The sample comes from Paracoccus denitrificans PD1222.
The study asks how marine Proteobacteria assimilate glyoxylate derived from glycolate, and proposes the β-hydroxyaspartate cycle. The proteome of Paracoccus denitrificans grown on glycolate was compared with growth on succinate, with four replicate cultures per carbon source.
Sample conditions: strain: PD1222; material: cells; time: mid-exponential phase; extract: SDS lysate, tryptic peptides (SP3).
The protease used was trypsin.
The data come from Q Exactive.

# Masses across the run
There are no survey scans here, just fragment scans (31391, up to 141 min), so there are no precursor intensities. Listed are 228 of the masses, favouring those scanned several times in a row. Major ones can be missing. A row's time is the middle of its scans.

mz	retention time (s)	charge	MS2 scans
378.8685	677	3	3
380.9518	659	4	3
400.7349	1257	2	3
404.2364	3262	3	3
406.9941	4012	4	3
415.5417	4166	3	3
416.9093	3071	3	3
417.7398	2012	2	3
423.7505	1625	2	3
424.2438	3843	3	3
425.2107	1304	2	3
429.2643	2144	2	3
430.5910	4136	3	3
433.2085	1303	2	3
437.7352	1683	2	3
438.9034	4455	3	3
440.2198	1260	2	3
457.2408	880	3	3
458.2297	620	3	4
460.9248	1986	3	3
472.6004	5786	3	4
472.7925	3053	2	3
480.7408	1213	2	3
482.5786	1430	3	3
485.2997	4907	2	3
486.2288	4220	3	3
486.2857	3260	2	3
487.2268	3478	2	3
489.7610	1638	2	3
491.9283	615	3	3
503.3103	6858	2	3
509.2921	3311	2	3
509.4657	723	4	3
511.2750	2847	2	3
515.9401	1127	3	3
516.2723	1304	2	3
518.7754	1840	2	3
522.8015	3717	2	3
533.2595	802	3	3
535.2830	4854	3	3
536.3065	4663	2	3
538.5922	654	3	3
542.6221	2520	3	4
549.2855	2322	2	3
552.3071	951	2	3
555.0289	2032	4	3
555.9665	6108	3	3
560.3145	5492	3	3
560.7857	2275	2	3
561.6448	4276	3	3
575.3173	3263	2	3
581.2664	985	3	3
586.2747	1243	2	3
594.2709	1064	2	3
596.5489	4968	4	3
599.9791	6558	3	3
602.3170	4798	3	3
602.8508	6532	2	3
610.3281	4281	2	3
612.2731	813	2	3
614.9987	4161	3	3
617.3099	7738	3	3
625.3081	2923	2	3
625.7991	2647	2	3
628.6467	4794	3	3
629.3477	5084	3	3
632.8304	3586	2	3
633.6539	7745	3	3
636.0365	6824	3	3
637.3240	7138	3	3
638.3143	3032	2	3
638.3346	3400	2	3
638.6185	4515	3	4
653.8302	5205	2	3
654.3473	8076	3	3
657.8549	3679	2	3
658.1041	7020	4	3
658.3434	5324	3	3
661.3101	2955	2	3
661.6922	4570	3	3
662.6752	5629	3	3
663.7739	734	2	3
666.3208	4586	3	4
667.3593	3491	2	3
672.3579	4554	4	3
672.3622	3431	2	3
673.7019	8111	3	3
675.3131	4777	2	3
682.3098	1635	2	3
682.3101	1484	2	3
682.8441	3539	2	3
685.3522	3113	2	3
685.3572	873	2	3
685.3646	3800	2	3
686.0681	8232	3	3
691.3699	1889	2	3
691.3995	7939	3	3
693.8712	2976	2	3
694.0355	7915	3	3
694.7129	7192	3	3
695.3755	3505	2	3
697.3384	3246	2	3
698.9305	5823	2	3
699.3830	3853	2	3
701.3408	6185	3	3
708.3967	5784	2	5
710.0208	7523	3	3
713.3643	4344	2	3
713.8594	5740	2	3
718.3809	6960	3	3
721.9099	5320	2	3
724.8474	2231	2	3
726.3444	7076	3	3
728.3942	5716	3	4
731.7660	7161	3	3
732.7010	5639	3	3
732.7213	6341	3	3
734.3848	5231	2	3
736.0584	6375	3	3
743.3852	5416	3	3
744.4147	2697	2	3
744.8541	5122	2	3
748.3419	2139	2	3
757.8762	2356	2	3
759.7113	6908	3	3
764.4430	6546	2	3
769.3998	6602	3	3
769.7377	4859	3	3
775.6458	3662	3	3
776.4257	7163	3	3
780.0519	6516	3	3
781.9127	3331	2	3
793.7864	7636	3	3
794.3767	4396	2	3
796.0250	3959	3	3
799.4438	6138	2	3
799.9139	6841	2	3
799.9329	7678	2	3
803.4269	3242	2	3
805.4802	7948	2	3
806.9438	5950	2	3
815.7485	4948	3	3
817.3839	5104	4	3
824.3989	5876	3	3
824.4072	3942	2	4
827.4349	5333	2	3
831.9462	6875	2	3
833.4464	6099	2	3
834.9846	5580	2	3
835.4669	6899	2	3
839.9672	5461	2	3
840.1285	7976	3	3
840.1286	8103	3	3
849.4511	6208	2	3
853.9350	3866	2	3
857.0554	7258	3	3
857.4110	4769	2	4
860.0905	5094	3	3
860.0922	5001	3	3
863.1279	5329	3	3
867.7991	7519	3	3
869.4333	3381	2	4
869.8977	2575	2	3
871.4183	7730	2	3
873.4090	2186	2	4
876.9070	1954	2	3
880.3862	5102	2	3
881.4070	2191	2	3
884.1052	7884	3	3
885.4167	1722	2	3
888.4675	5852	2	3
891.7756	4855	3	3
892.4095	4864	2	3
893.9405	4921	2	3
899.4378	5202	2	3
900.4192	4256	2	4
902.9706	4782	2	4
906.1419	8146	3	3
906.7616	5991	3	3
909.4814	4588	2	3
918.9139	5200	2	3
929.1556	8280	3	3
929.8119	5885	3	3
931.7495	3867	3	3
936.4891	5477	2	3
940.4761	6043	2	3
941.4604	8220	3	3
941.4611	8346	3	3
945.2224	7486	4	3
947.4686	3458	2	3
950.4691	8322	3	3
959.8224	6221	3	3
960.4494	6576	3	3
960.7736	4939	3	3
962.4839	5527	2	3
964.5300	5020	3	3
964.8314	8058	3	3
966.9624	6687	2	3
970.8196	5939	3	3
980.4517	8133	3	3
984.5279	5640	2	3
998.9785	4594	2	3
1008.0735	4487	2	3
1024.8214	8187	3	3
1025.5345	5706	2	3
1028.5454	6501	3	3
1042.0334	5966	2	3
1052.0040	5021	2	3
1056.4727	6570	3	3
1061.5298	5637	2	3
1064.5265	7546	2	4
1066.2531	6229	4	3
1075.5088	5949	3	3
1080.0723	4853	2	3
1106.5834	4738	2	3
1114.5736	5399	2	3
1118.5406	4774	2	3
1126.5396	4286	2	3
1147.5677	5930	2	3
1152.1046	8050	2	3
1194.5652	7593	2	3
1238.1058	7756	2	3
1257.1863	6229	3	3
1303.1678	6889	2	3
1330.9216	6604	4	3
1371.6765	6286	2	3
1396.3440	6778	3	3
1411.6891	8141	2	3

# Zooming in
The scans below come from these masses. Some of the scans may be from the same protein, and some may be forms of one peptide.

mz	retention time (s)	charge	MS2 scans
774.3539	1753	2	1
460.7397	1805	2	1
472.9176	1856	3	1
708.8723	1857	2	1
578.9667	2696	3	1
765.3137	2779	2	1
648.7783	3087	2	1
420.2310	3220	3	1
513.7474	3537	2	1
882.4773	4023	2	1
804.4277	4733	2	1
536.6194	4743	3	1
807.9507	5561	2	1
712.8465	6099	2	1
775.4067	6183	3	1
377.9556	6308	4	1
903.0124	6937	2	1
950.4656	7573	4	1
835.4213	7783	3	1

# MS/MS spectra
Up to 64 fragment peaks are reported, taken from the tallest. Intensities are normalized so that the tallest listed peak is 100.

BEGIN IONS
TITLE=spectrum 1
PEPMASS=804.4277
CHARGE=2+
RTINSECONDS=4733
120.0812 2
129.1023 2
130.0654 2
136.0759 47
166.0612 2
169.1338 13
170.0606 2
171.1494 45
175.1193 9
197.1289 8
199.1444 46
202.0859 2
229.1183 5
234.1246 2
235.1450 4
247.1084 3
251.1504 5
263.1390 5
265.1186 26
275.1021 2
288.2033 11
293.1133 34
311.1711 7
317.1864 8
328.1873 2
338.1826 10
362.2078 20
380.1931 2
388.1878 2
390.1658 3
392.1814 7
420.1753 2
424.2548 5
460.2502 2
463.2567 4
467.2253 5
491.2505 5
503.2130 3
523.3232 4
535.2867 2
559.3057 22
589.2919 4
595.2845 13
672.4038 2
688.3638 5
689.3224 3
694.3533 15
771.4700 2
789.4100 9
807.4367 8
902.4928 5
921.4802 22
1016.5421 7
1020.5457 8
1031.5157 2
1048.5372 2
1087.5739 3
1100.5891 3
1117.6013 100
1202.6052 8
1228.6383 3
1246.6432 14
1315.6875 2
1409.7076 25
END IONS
Interpreted peaks:
175.12	y1
338.18	y2
467.23	y3
595.28	y4
694.35	y5
807.44	y6
921.48	y7
1020.55	y8
1117.60	y9
559.31	y9^2
1246.64	y10
1409.71	y11
199.14	b2
362.21	b3
491.25	b4
1228.64	y10-H2O
171.15	a2
463.26	a4
169.13	int. PV-CO
197.13	int. PV
235.15	int. VY-CO
263.14	int. VY
311.17	int. PVN
390.17	int. YEP
392.18	int. VYE
424.25	int. PVNL
523.32	int. PVNLV
136.08	imm(Y)
ID: VVYEPVNLVQEYR (high, 99%)
Probable co-eluting peptide: EYIDANLTVEGDLR [z=2] - y2 288.20, b2 293.11, y4 460.25, y5 589.29, y6 688.36, y7 789.41, y8 902.49, y9 1016.54, y10 1087.57, y11 1202.61, y12 1315.69

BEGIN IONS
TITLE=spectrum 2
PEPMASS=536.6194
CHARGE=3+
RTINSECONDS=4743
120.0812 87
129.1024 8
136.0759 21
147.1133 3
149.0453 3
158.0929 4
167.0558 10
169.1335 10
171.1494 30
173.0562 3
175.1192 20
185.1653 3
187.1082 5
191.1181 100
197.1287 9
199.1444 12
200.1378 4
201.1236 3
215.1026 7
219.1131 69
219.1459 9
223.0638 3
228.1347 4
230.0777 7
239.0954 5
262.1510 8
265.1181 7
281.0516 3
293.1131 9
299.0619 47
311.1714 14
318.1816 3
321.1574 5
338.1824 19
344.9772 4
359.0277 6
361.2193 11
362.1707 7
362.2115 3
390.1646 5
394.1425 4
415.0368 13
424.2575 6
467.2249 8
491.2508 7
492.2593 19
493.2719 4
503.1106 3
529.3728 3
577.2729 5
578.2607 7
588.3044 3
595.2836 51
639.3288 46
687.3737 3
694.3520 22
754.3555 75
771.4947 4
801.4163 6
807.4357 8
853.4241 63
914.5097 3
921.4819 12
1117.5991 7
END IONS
Same neutral mass as scan 1, at another charge and at about the same time. Shared peaks include that scan's y1, y2, y3, y4, y5, y6, y7 and y9.
Interpreted peaks:
175.12	y1
338.18	y2
467.22	y3
595.28	y4
694.35	y5
807.44	y6
921.48	y7
1117.60	y9
199.14	b2
362.21	b3
491.25	b4
588.30	b5
687.37	b6
801.42	b7
158.09	y1-NH3
321.16	y2-NH3
577.27	y4-H2O
578.26	y4-NH3
171.15	a2
311.17	int. PVN
390.16	int. YEP
424.26	int. PVNL
136.08	imm(Y)
ID: VVYEPVNLVQEYR (high, 99%)
Probable co-eluting peptide: AFVDFMVSR [z=2] - b2 219.11, y2 262.15, b3 318.18, y3 361.22, y4 492.26, y5 639.33, y6 754.36, y7 853.42

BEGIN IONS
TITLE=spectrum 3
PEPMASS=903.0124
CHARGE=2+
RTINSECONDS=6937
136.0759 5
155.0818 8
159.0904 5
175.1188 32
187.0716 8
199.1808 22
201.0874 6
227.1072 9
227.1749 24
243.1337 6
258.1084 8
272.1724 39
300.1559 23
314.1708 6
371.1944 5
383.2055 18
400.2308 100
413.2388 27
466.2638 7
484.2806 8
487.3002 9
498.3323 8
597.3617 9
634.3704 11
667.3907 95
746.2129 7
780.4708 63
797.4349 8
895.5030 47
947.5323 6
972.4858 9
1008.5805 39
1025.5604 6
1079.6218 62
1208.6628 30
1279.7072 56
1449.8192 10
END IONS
Interpreted peaks:
175.12	y1
400.23	y3
667.39	y6
780.47	y7
895.50	y8
1008.58	y9
1079.62	y10
1208.66	y11
1279.71	y12
1449.82	y14
227.17	b2
413.24	b4
597.36	b6
797.43	b8
1025.56	b10
383.21	y3-NH3
199.18	a2
187.07	int. EG
201.09	int. AE
243.13	int. LE
300.16	int. LEG
314.17	int. LAE
371.19	int. EGLA
ID: LLEGLAEALDLPAVPQR (high, 99%)

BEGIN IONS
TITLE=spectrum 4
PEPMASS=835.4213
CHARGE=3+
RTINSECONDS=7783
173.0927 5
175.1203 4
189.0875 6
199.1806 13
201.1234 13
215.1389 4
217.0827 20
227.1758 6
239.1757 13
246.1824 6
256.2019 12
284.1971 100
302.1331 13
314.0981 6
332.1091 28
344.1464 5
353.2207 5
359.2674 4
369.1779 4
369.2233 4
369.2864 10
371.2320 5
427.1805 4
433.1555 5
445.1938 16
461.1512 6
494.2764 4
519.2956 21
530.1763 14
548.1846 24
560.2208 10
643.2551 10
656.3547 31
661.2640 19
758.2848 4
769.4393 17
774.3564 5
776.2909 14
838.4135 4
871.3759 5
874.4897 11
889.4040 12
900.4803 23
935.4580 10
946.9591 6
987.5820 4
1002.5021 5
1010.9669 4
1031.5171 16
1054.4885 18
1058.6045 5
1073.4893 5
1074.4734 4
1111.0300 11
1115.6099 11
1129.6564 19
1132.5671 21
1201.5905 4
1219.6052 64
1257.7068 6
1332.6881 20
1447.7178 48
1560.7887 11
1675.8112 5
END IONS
Interpreted peaks:
246.18	y2
359.27	y3
519.30	y4
656.35	y5
769.44	y6
900.48	y7
1031.52	y8
1132.57	y9
1219.61	y10
1332.69	y11
1447.72	y12
1560.79	y13
1675.81	y14
838.41	y14^2
1010.97	y17^2
1054.49	y18^2
1111.03	y19^2
284.20	b3
1073.49	b19^2
1201.59	y10-H2O
256.20	a3
189.09	int. ST
199.18	int. IL-CO
201.12	int. LS
217.08	int. SE
227.18	int. IL
314.10	int. SED-H2O
332.11	int. SED
344.15	int. DID
433.16	int. SEDT
445.19	int. LSED
461.15	int. EDTD
ID: LGILSEDTDIDISTMMLHC(+57.02)LVK (high, 99%)

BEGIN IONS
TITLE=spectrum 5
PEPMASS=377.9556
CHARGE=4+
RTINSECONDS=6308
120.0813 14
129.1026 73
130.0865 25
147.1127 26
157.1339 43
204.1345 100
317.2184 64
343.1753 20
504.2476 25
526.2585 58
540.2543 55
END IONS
Interpreted peaks:
147.11	y1
204.13	y2
317.22	y3
540.25	b10^2
129.10	y1-H2O
130.09	y1-NH3
ID: HTVSLDDDVPLIGK (fairly high, 90%)

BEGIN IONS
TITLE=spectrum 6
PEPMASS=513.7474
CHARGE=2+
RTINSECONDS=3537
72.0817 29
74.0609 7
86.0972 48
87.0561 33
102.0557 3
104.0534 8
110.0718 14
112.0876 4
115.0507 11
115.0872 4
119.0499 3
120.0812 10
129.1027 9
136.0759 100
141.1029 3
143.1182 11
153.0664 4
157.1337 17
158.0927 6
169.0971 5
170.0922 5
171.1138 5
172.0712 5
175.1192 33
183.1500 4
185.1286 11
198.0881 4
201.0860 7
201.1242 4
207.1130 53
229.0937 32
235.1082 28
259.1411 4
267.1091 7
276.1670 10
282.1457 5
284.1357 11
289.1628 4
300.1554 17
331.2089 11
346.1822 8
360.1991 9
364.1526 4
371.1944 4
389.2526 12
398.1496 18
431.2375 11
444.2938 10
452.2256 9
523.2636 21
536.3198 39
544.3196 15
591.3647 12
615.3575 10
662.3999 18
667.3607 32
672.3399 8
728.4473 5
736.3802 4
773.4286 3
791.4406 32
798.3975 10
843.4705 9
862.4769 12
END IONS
Interpreted peaks:
175.12	y1
276.17	y2
389.25	y3
536.32	y4
667.36	y5
798.40	y6
115.05	b2
229.09	b3
158.09	y1-NH3
259.14	y2-NH3
87.06	a2
74.06	imm(T)
86.10	imm(L/I)
104.05	imm(M)
112.09	imm(R-NH3)
120.08	imm(F)
ID: GGNMMFLTR (high, 99%)
Probable co-eluting peptide: ALDLAIAGAGR [z=2] - b2 185.13, b3 300.16, y4 360.20, y5 431.24, y6 544.32, y7 615.36, y8 728.45, y9 843.47

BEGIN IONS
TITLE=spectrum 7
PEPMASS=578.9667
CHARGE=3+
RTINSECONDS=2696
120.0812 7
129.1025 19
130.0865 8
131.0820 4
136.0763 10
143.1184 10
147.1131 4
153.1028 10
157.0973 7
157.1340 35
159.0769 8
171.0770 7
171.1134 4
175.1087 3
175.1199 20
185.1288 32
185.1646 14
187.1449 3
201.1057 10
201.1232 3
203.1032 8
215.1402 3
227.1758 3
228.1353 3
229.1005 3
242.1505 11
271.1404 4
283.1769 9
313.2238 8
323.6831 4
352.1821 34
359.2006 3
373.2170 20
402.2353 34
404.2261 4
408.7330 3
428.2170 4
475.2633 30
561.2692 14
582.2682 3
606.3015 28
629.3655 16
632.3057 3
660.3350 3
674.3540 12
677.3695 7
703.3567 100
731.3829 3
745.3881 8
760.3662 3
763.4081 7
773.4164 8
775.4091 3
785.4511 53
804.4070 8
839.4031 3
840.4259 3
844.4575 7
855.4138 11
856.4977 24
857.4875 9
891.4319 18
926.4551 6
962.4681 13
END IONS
Interpreted peaks:
175.12	y1
404.23	y3
475.26	y4
606.30	y5
703.36	y6
352.18	y6^2
804.41	y7
891.43	y8
962.47	y9
283.18	b3
561.27	b5
674.35	b6
773.42	b7
844.46	b8
131.08	int. AS-CO
143.12	int. VA-CO
159.08	int. AS
171.11	int. VA
201.11	int. PM-CO
229.10	int. PM
136.08	imm(Y)
ID: PGKYDIVASTPMATQR (fairly high, 90%)

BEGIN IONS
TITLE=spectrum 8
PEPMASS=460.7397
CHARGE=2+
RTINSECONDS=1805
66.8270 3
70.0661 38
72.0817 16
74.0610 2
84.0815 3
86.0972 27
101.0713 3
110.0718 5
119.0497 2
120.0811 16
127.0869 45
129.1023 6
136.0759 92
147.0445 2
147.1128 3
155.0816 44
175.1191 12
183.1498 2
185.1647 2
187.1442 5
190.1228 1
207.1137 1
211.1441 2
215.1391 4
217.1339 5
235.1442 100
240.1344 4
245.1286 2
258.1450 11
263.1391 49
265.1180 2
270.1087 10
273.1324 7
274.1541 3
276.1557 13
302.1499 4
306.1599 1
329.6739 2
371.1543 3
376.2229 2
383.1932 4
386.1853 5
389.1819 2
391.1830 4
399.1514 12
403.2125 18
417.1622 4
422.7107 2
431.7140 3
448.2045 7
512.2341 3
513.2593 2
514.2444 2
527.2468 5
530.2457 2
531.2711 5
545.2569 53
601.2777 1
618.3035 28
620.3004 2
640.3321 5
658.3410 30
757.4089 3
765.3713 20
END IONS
Interpreted peaks:
147.11	y1
276.16	y2
391.18	y3
448.20	y4
545.26	y5
273.13	y5^2
658.34	y6
329.67	y6^2
757.41	y7
263.14	b2
376.22	b3
129.10	y1-H2O
258.15	y2-H2O
527.25	y5-H2O
640.33	y6-H2O
245.13	b2-H2O
235.14	a2
183.15	int. LP-CO
211.14	int. LP
270.11	int. PGD
383.19	int. LPGD
399.15	int. PGDE
70.07	imm(P)
72.08	imm(V)
84.08	imm(K-NH3)
86.10	imm(L/I)
136.08	imm(Y)
ID: YVLPGDEK (high, 99%)
Probable co-eluting peptide: GPFSQPMR [z=2] - b2 155.08, y1 175.12, b3 302.15, y2 306.16, b4 389.18, y3 403.21, y4 531.27, y5 618.30, y6 765.37

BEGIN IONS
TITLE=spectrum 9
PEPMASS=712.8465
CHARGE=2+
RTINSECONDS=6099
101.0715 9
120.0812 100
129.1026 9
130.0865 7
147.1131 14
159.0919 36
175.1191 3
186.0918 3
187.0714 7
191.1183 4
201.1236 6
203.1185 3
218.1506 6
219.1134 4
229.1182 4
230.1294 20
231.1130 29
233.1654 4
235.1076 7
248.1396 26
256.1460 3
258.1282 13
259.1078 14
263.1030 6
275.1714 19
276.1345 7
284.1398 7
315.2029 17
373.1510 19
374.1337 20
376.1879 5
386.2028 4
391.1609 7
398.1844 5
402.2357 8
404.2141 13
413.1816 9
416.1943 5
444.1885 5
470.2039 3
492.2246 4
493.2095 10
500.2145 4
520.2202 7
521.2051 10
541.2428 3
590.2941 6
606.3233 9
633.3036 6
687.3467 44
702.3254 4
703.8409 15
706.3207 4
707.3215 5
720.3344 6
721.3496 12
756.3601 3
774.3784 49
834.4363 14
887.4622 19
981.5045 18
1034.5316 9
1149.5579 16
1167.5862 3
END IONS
Interpreted peaks:
147.11	y1
218.15	y2
275.17	y3
404.21	y4
590.29	y5
687.35	y6
774.38	y7
887.46	y8
1034.53	y9
1149.56	y10
276.13	b2
391.16	b3
129.10	y1-H2O
130.09	y1-NH3
201.12	y2-NH3
386.20	y4-H2O
259.11	b2-NH3
373.15	b3-H2O
374.13	b3-NH3
520.22	b4-H2O
521.21	b4-NH3
633.30	b5-H2O
720.33	b6-H2O
101.07	a1
248.14	a2
703.84	parent-H2O^2
187.07	int. EG
235.11	int. FD-CO
256.15	int. PW-CO
263.10	int. FD
284.14	int. PW
376.19	int. DFL
413.18	int. PWE
444.19	int. WEGA
470.20	int. PWEG
500.21	int. SPWE
541.24	int. PWEGA
120.08	imm(F)
159.09	imm(W)
ID: QFDFLSPWEGAK (high, 99%)

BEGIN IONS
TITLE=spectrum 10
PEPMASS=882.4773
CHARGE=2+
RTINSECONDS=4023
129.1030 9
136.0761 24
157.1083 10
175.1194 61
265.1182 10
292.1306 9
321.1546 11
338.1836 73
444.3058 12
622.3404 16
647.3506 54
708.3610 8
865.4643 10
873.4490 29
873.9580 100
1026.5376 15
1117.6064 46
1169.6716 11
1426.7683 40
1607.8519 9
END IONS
Compared with scan 1, the neutral mass is about 156.10 Da heavier. Shared peaks include scan 1's y1, y2 and y9. Shifted by that mass: that scan's b4 to 647.35 (b5 here).
Interpreted peaks:
175.12	y1
338.18	y2
1117.61	y9
1607.85	y13
647.35	b5
1169.67	b10
1426.77	b12
157.11	y1-H2O
321.15	y2-NH3
873.96	parent-NH3^2
136.08	imm(Y)
ID: RVVYEPVNLVQEYR (fairly high, 90%)

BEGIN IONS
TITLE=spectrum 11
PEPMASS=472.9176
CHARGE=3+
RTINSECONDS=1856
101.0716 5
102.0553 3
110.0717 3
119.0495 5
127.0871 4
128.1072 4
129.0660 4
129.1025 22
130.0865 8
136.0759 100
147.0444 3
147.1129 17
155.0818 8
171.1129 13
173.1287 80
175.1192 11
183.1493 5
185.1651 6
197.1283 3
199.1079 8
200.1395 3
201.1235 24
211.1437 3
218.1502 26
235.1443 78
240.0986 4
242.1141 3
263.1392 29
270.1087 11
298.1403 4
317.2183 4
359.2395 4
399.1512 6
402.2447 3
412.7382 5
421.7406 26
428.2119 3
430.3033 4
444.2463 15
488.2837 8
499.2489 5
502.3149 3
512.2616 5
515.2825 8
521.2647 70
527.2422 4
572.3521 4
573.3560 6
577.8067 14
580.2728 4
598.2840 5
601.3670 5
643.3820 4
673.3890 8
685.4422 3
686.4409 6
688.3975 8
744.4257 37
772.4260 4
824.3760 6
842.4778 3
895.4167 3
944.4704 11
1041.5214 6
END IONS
Compared with scan 8, this peptide measures about 496.27 Da heavier. Shared peaks include scan 8's b2 and y1. Moved by the same mass, divided by the ion's charge: scan 8's y2 to 772.43 (y7 here), y4 to 944.47 (y9 here), y5 to 1041.52 (y10 here), y5^2 to 521.26 (y10^2 here), y6^2 to 577.81 (y11^2 here).
Interpreted peaks:
147.11	y1
218.15	y2
444.25	y4
515.28	y5
643.38	y6
772.43	y7
944.47	y9
1041.52	y10
521.26	y10^2
577.81	y11^2
263.14	b2
129.10	y1-H2O
130.09	y1-NH3
200.14	y2-H2O
201.12	y2-NH3
512.26	y10-H2O^2
235.14	a2
127.09	int. PG-CO
155.08	int. PG
183.15	int. LP-CO
211.14	int. LP
270.11	int. PGD
298.14	int. APE
399.15	int. PGDE
598.28	int. PGDEKA
102.06	imm(E)
136.08	imm(Y)
ID: YVLPGDEKAPEAK (high, 99%)

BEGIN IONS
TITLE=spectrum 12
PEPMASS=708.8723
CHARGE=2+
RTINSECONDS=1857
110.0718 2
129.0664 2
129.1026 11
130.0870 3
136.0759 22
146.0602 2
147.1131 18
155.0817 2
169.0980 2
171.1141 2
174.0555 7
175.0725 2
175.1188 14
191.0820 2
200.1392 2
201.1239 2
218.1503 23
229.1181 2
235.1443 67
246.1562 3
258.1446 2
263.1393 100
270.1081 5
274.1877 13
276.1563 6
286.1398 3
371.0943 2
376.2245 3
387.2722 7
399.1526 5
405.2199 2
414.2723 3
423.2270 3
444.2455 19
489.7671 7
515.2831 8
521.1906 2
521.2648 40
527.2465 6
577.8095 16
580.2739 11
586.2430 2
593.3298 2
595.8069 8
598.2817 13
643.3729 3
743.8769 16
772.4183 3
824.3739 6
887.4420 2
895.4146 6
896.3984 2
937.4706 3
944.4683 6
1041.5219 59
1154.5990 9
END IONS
The same neutral mass as scan 11, in a different charge state and at about the same time. Recurring here: that scan's y4, y5, y6, y7, y9, y10, y10^2 and y11^2.
Interpreted peaks:
147.11	y1
218.15	y2
444.25	y4
515.28	y5
643.37	y6
772.42	y7
887.44	y8
944.47	y9
1041.52	y10
521.26	y10^2
1154.60	y11
577.81	y11^2
263.14	b2
376.22	b3
129.10	y1-H2O
130.09	y1-NH3
200.14	y2-H2O
201.12	y2-NH3
235.14	a2
155.08	int. PG
169.10	int. AP
258.14	int. EK
270.11	int. PGD
399.15	int. PGDE
527.25	int. PGDEK
598.28	int. PGDEKA
136.08	imm(Y)
ID: YVLPGDEKAPEAK (high, 99%)

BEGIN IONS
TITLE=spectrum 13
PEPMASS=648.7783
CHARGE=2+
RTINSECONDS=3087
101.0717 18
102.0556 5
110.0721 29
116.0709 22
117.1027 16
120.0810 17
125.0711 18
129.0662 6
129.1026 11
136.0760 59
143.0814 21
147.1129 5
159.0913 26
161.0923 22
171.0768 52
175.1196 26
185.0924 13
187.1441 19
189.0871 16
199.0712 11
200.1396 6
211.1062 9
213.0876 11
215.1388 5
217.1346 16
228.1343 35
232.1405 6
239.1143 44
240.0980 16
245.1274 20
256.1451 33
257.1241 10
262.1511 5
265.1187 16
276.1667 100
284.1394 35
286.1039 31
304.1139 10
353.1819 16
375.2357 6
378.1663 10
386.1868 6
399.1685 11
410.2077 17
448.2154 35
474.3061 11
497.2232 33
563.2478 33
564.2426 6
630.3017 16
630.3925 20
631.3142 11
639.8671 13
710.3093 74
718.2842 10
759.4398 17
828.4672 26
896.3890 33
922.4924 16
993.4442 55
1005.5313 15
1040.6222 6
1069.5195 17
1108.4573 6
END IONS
Interpreted peaks:
175.12	y1
276.17	y2
448.22	y4
563.25	y5
710.31	y6
896.39	y7
993.44	y8
497.22	y8^2
189.09	b2
304.11	b3
171.08	b2-H2O
286.10	b3-H2O
161.09	a2
185.09	int. DP-CO
213.09	int. DP
256.15	int. PW-CO
284.14	int. PW
399.17	int. DPW
718.28	int. PWFDGD
120.08	imm(F)
159.09	imm(W)
ID: STDPWFDGDTR (high, 99%)
Probable co-eluting peptide: VQM(+15.99)YEGVVISR [z=2] - b2 228.13, y2 262.15, y3 375.24, y4 474.31, y6 630.39, y7 759.44

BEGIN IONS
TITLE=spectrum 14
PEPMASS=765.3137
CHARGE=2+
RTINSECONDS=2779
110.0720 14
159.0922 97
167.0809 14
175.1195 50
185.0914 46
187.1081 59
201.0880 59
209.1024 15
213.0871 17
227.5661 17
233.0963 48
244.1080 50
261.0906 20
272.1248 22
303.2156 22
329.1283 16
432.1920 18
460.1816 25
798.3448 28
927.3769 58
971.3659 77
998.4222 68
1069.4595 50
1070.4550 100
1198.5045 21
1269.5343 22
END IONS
Interpreted peaks:
175.12	y1
798.34	y6
927.38	y7
998.42	y8
1069.46	y9
1198.50	y10
1269.53	y11
261.09	b2
233.10	a2
272.12	int. AEA
ID: EMAEAAEAMEYER (high, 99%)

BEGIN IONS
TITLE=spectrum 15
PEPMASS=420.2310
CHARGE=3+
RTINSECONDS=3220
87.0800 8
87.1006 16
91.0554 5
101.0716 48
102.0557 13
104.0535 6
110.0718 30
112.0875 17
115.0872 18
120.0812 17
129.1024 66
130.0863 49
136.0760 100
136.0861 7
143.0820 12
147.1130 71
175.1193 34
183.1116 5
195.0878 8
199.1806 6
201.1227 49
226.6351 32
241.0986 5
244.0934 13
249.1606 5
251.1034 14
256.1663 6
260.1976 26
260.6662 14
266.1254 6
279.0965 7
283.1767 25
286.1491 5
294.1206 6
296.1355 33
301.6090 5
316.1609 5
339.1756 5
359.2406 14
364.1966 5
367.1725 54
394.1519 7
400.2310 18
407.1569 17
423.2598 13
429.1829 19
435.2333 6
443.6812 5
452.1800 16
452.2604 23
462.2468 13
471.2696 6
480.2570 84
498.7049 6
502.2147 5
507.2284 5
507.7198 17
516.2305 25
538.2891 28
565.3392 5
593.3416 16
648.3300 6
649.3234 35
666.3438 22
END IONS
Interpreted peaks:
147.11	y1
260.20	y2
423.26	y3
538.29	y4
666.34	y5
296.14	b3
367.17	b4
480.26	b5
593.34	b6
129.10	y1-H2O
130.09	y1-NH3
648.33	y5-H2O
649.32	y5-NH3
462.25	b5-H2O
339.18	a4
452.26	a5
195.09	int. GH
244.09	int. QD
251.10	int. DY-CO
266.13	int. GHA
279.10	int. DY
407.16	int. QDY
101.07	imm(Q)
110.07	imm(H)
136.08	imm(Y)
ID: TGHALIQDYLK (high, 99%)

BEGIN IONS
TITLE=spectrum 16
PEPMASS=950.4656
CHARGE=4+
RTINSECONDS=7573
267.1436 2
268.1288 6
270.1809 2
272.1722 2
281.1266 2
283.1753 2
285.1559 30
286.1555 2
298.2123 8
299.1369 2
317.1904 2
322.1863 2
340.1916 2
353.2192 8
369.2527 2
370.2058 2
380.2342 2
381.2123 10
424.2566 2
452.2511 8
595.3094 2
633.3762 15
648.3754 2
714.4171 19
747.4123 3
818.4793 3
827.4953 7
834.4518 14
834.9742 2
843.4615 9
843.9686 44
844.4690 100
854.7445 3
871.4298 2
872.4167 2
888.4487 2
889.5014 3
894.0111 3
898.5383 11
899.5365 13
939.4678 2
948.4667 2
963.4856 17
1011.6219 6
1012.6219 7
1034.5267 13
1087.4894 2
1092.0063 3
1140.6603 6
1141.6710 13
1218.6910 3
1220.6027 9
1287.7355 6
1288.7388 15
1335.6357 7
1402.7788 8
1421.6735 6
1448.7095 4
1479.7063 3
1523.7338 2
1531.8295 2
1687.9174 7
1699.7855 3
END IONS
Interpreted peaks:
322.19	y2
633.38	y5
317.19	y5^2
747.41	y6
834.45	y7
963.49	y8
1034.53	y9
1220.60	y10
1335.64	y11
1448.71	y12
1421.67	y24^2
285.16	b3
267.14	b3-H2O
268.13	b3-NH3
380.23	b4-H2O
381.21	b4-NH3
452.25	b5-NH3
939.47	b10-H2O
270.18	int. GVI
281.13	int. SNP-H2O
299.14	int. SNP
370.21	int. IAAN
ID: QGVIAANTSDPIEQMHSIAHSYLDWAESNPTLFR (fairly high, 90%)
Probable co-eluting peptide: ALLAENFEIALPEIVTR [z=2] - b3 298.21, y6 714.42, y7 827.50, b8 888.45, y8 898.54, y9 1011.62, y10 1140.66, y11 1287.74

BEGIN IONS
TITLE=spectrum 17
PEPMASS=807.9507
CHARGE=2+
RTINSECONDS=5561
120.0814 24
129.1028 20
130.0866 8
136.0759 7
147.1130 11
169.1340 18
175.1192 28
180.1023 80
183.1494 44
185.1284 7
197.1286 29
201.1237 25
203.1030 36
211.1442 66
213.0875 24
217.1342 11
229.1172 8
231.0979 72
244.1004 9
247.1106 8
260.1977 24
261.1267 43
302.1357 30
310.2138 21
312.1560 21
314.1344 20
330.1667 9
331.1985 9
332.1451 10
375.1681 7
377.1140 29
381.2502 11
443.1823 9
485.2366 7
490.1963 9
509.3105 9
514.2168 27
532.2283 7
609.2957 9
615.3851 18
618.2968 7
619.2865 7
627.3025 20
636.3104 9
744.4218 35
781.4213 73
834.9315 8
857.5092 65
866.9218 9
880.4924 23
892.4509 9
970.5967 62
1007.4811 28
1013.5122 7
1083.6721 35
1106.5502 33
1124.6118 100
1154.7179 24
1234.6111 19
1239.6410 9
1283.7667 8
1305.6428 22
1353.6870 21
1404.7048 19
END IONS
Interpreted peaks:
147.11	y1
260.20	y2
615.39	y5
744.42	y6
857.51	y7
970.60	y8
1083.67	y9
1154.72	y10
1283.77	y11
231.10	b2
332.15	b3
532.23	b5
129.10	y1-H2O
130.09	y1-NH3
213.09	b2-H2O
314.13	b3-H2O
443.18	b4-H2O
514.22	b5-H2O
627.30	b6-H2O
203.10	a2
302.14	int. TEA
485.24	int. LEQN
ID: TETEALLLEQNLIK (high, 99%)

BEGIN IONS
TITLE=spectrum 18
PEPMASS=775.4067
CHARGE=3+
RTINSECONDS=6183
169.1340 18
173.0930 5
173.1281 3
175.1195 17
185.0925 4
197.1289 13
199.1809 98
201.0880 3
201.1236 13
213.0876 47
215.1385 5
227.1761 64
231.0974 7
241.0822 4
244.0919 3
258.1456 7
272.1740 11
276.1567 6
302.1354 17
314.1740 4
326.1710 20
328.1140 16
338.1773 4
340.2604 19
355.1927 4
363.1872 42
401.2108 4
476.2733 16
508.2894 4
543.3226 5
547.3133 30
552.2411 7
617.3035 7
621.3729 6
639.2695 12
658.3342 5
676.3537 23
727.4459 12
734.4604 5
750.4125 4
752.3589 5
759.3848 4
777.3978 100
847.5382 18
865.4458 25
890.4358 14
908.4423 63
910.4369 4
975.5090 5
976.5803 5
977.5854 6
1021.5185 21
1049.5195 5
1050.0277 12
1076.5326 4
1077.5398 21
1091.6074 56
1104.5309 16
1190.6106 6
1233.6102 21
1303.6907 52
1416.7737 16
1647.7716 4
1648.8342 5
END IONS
Interpreted peaks:
276.16	y2
363.19	y3
476.27	y4
547.31	y5
676.35	y6
777.40	y7
908.44	y8
1021.52	y9
1233.61	y11
617.30	y11^2
1647.77	y15
1049.52	y19^2
227.18	b2
340.26	b3
734.46	b7
847.54	b8
976.58	b9
1091.61	b10
1303.69	b12
1416.77	b13
1648.83	b15
258.15	y2-H2O
173.09	y3-H2O^2
658.33	y6-H2O
759.38	y7-H2O
890.44	y8-H2O
199.18	a2
173.13	int. LS-CO
185.09	int. DP-CO
201.09	int. EA
201.12	int. LS
213.09	int. DP
231.10	int. TE
302.14	int. TEA
314.17	int. EAL
326.17	int. PDL
328.11	int. DPD
977.59	b9 iso1
1050.03	y19^2 iso1
ID: LILLSHGIEDPDLMTEALSEK (high, 99%)

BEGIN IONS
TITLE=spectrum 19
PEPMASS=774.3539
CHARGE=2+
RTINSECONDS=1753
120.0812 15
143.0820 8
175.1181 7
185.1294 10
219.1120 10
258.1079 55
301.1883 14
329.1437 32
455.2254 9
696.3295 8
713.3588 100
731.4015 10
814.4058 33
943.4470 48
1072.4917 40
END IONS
Interpreted peaks:
175.12	y1
713.36	y6
814.41	y7
943.45	y8
1072.49	y9
143.08	b2
258.11	b3
329.14	b4
696.33	y6-NH3
219.11	int. AF
120.08	imm(F)
ID: AADAFEETPPQSER (high, 99%)

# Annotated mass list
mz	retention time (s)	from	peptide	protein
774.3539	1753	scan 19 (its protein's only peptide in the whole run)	AADAFEETPPQSER	T6SS Transcription factor RovC-like DNA binding domain-containing protein (A1B7E6) (rests on one peptide)
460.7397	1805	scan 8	YVLPGDEK	nqo5
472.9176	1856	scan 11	YVLPGDEKAPEAK	nqo5
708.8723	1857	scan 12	YVLPGDEKAPEAK	nqo5
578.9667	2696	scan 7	PGKYDIVASTPMATQR	-
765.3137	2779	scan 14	EMAEAAEAMEYER	uvrC
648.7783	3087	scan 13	STDPWFDGDTR	Tetracyclin repressor-like C-terminal domain-containing protein (A1B998)
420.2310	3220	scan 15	TGHALIQDYLK	uvrC
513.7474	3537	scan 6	GGNMMFLTR	Tetracyclin repressor-like C-terminal domain-containing protein (A1B998)
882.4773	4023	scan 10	RVVYEPVNLVQEYR	nqo5
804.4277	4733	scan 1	VVYEPVNLVQEYR	nqo5
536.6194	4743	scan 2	VVYEPVNLVQEYR	nqo5
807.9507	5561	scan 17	TETEALLLEQNLIK	uvrC
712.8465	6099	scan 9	QFDFLSPWEGAK	nqo5
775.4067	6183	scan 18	LILLSHGIEDPDLMTEALSEK	uvrC
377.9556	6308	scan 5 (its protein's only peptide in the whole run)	HTVSLDDDVPLIGK	Major facilitator superfamily (MFS) profile domain-containing protein (A1B071) (rests on one peptide)
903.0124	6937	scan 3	LLEGLAEALDLPAVPQR	uvrC
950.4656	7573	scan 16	QGVIAANTSDPIEQMHSIAHSYLDWAESNPTLFR	Tetracyclin repressor-like C-terminal domain-containing protein (A1B998)
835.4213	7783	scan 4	LGILSEDTDIDISTMMLHC(+57.02)LVK	Tetracyclin repressor-like C-terminal domain-containing protein (A1B998)

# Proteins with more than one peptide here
- Scans 1, 2, 8, 9, 10, 11 and 12: 5 peptides of NADH-quinone oxidoreductase chain 5 (nqo5, P29917). These scans cover residues 168-206 of its 207 residues.
- Scans 3, 14, 15, 17 and 18: 5 peptides of UvrABC system protein C (uvrC, A1B4F9). These scans cover residues 13-23, 84-97, 224-236, 324-344 and 387-403 of its 623 residues.
- Scans 4, 6, 13 and 16: 4 peptides of Tetracyclin repressor-like C-terminal domain-containing protein (Pden_4026, A1B998). These scans cover residues 71-104 and 141-182 of its 211 residues.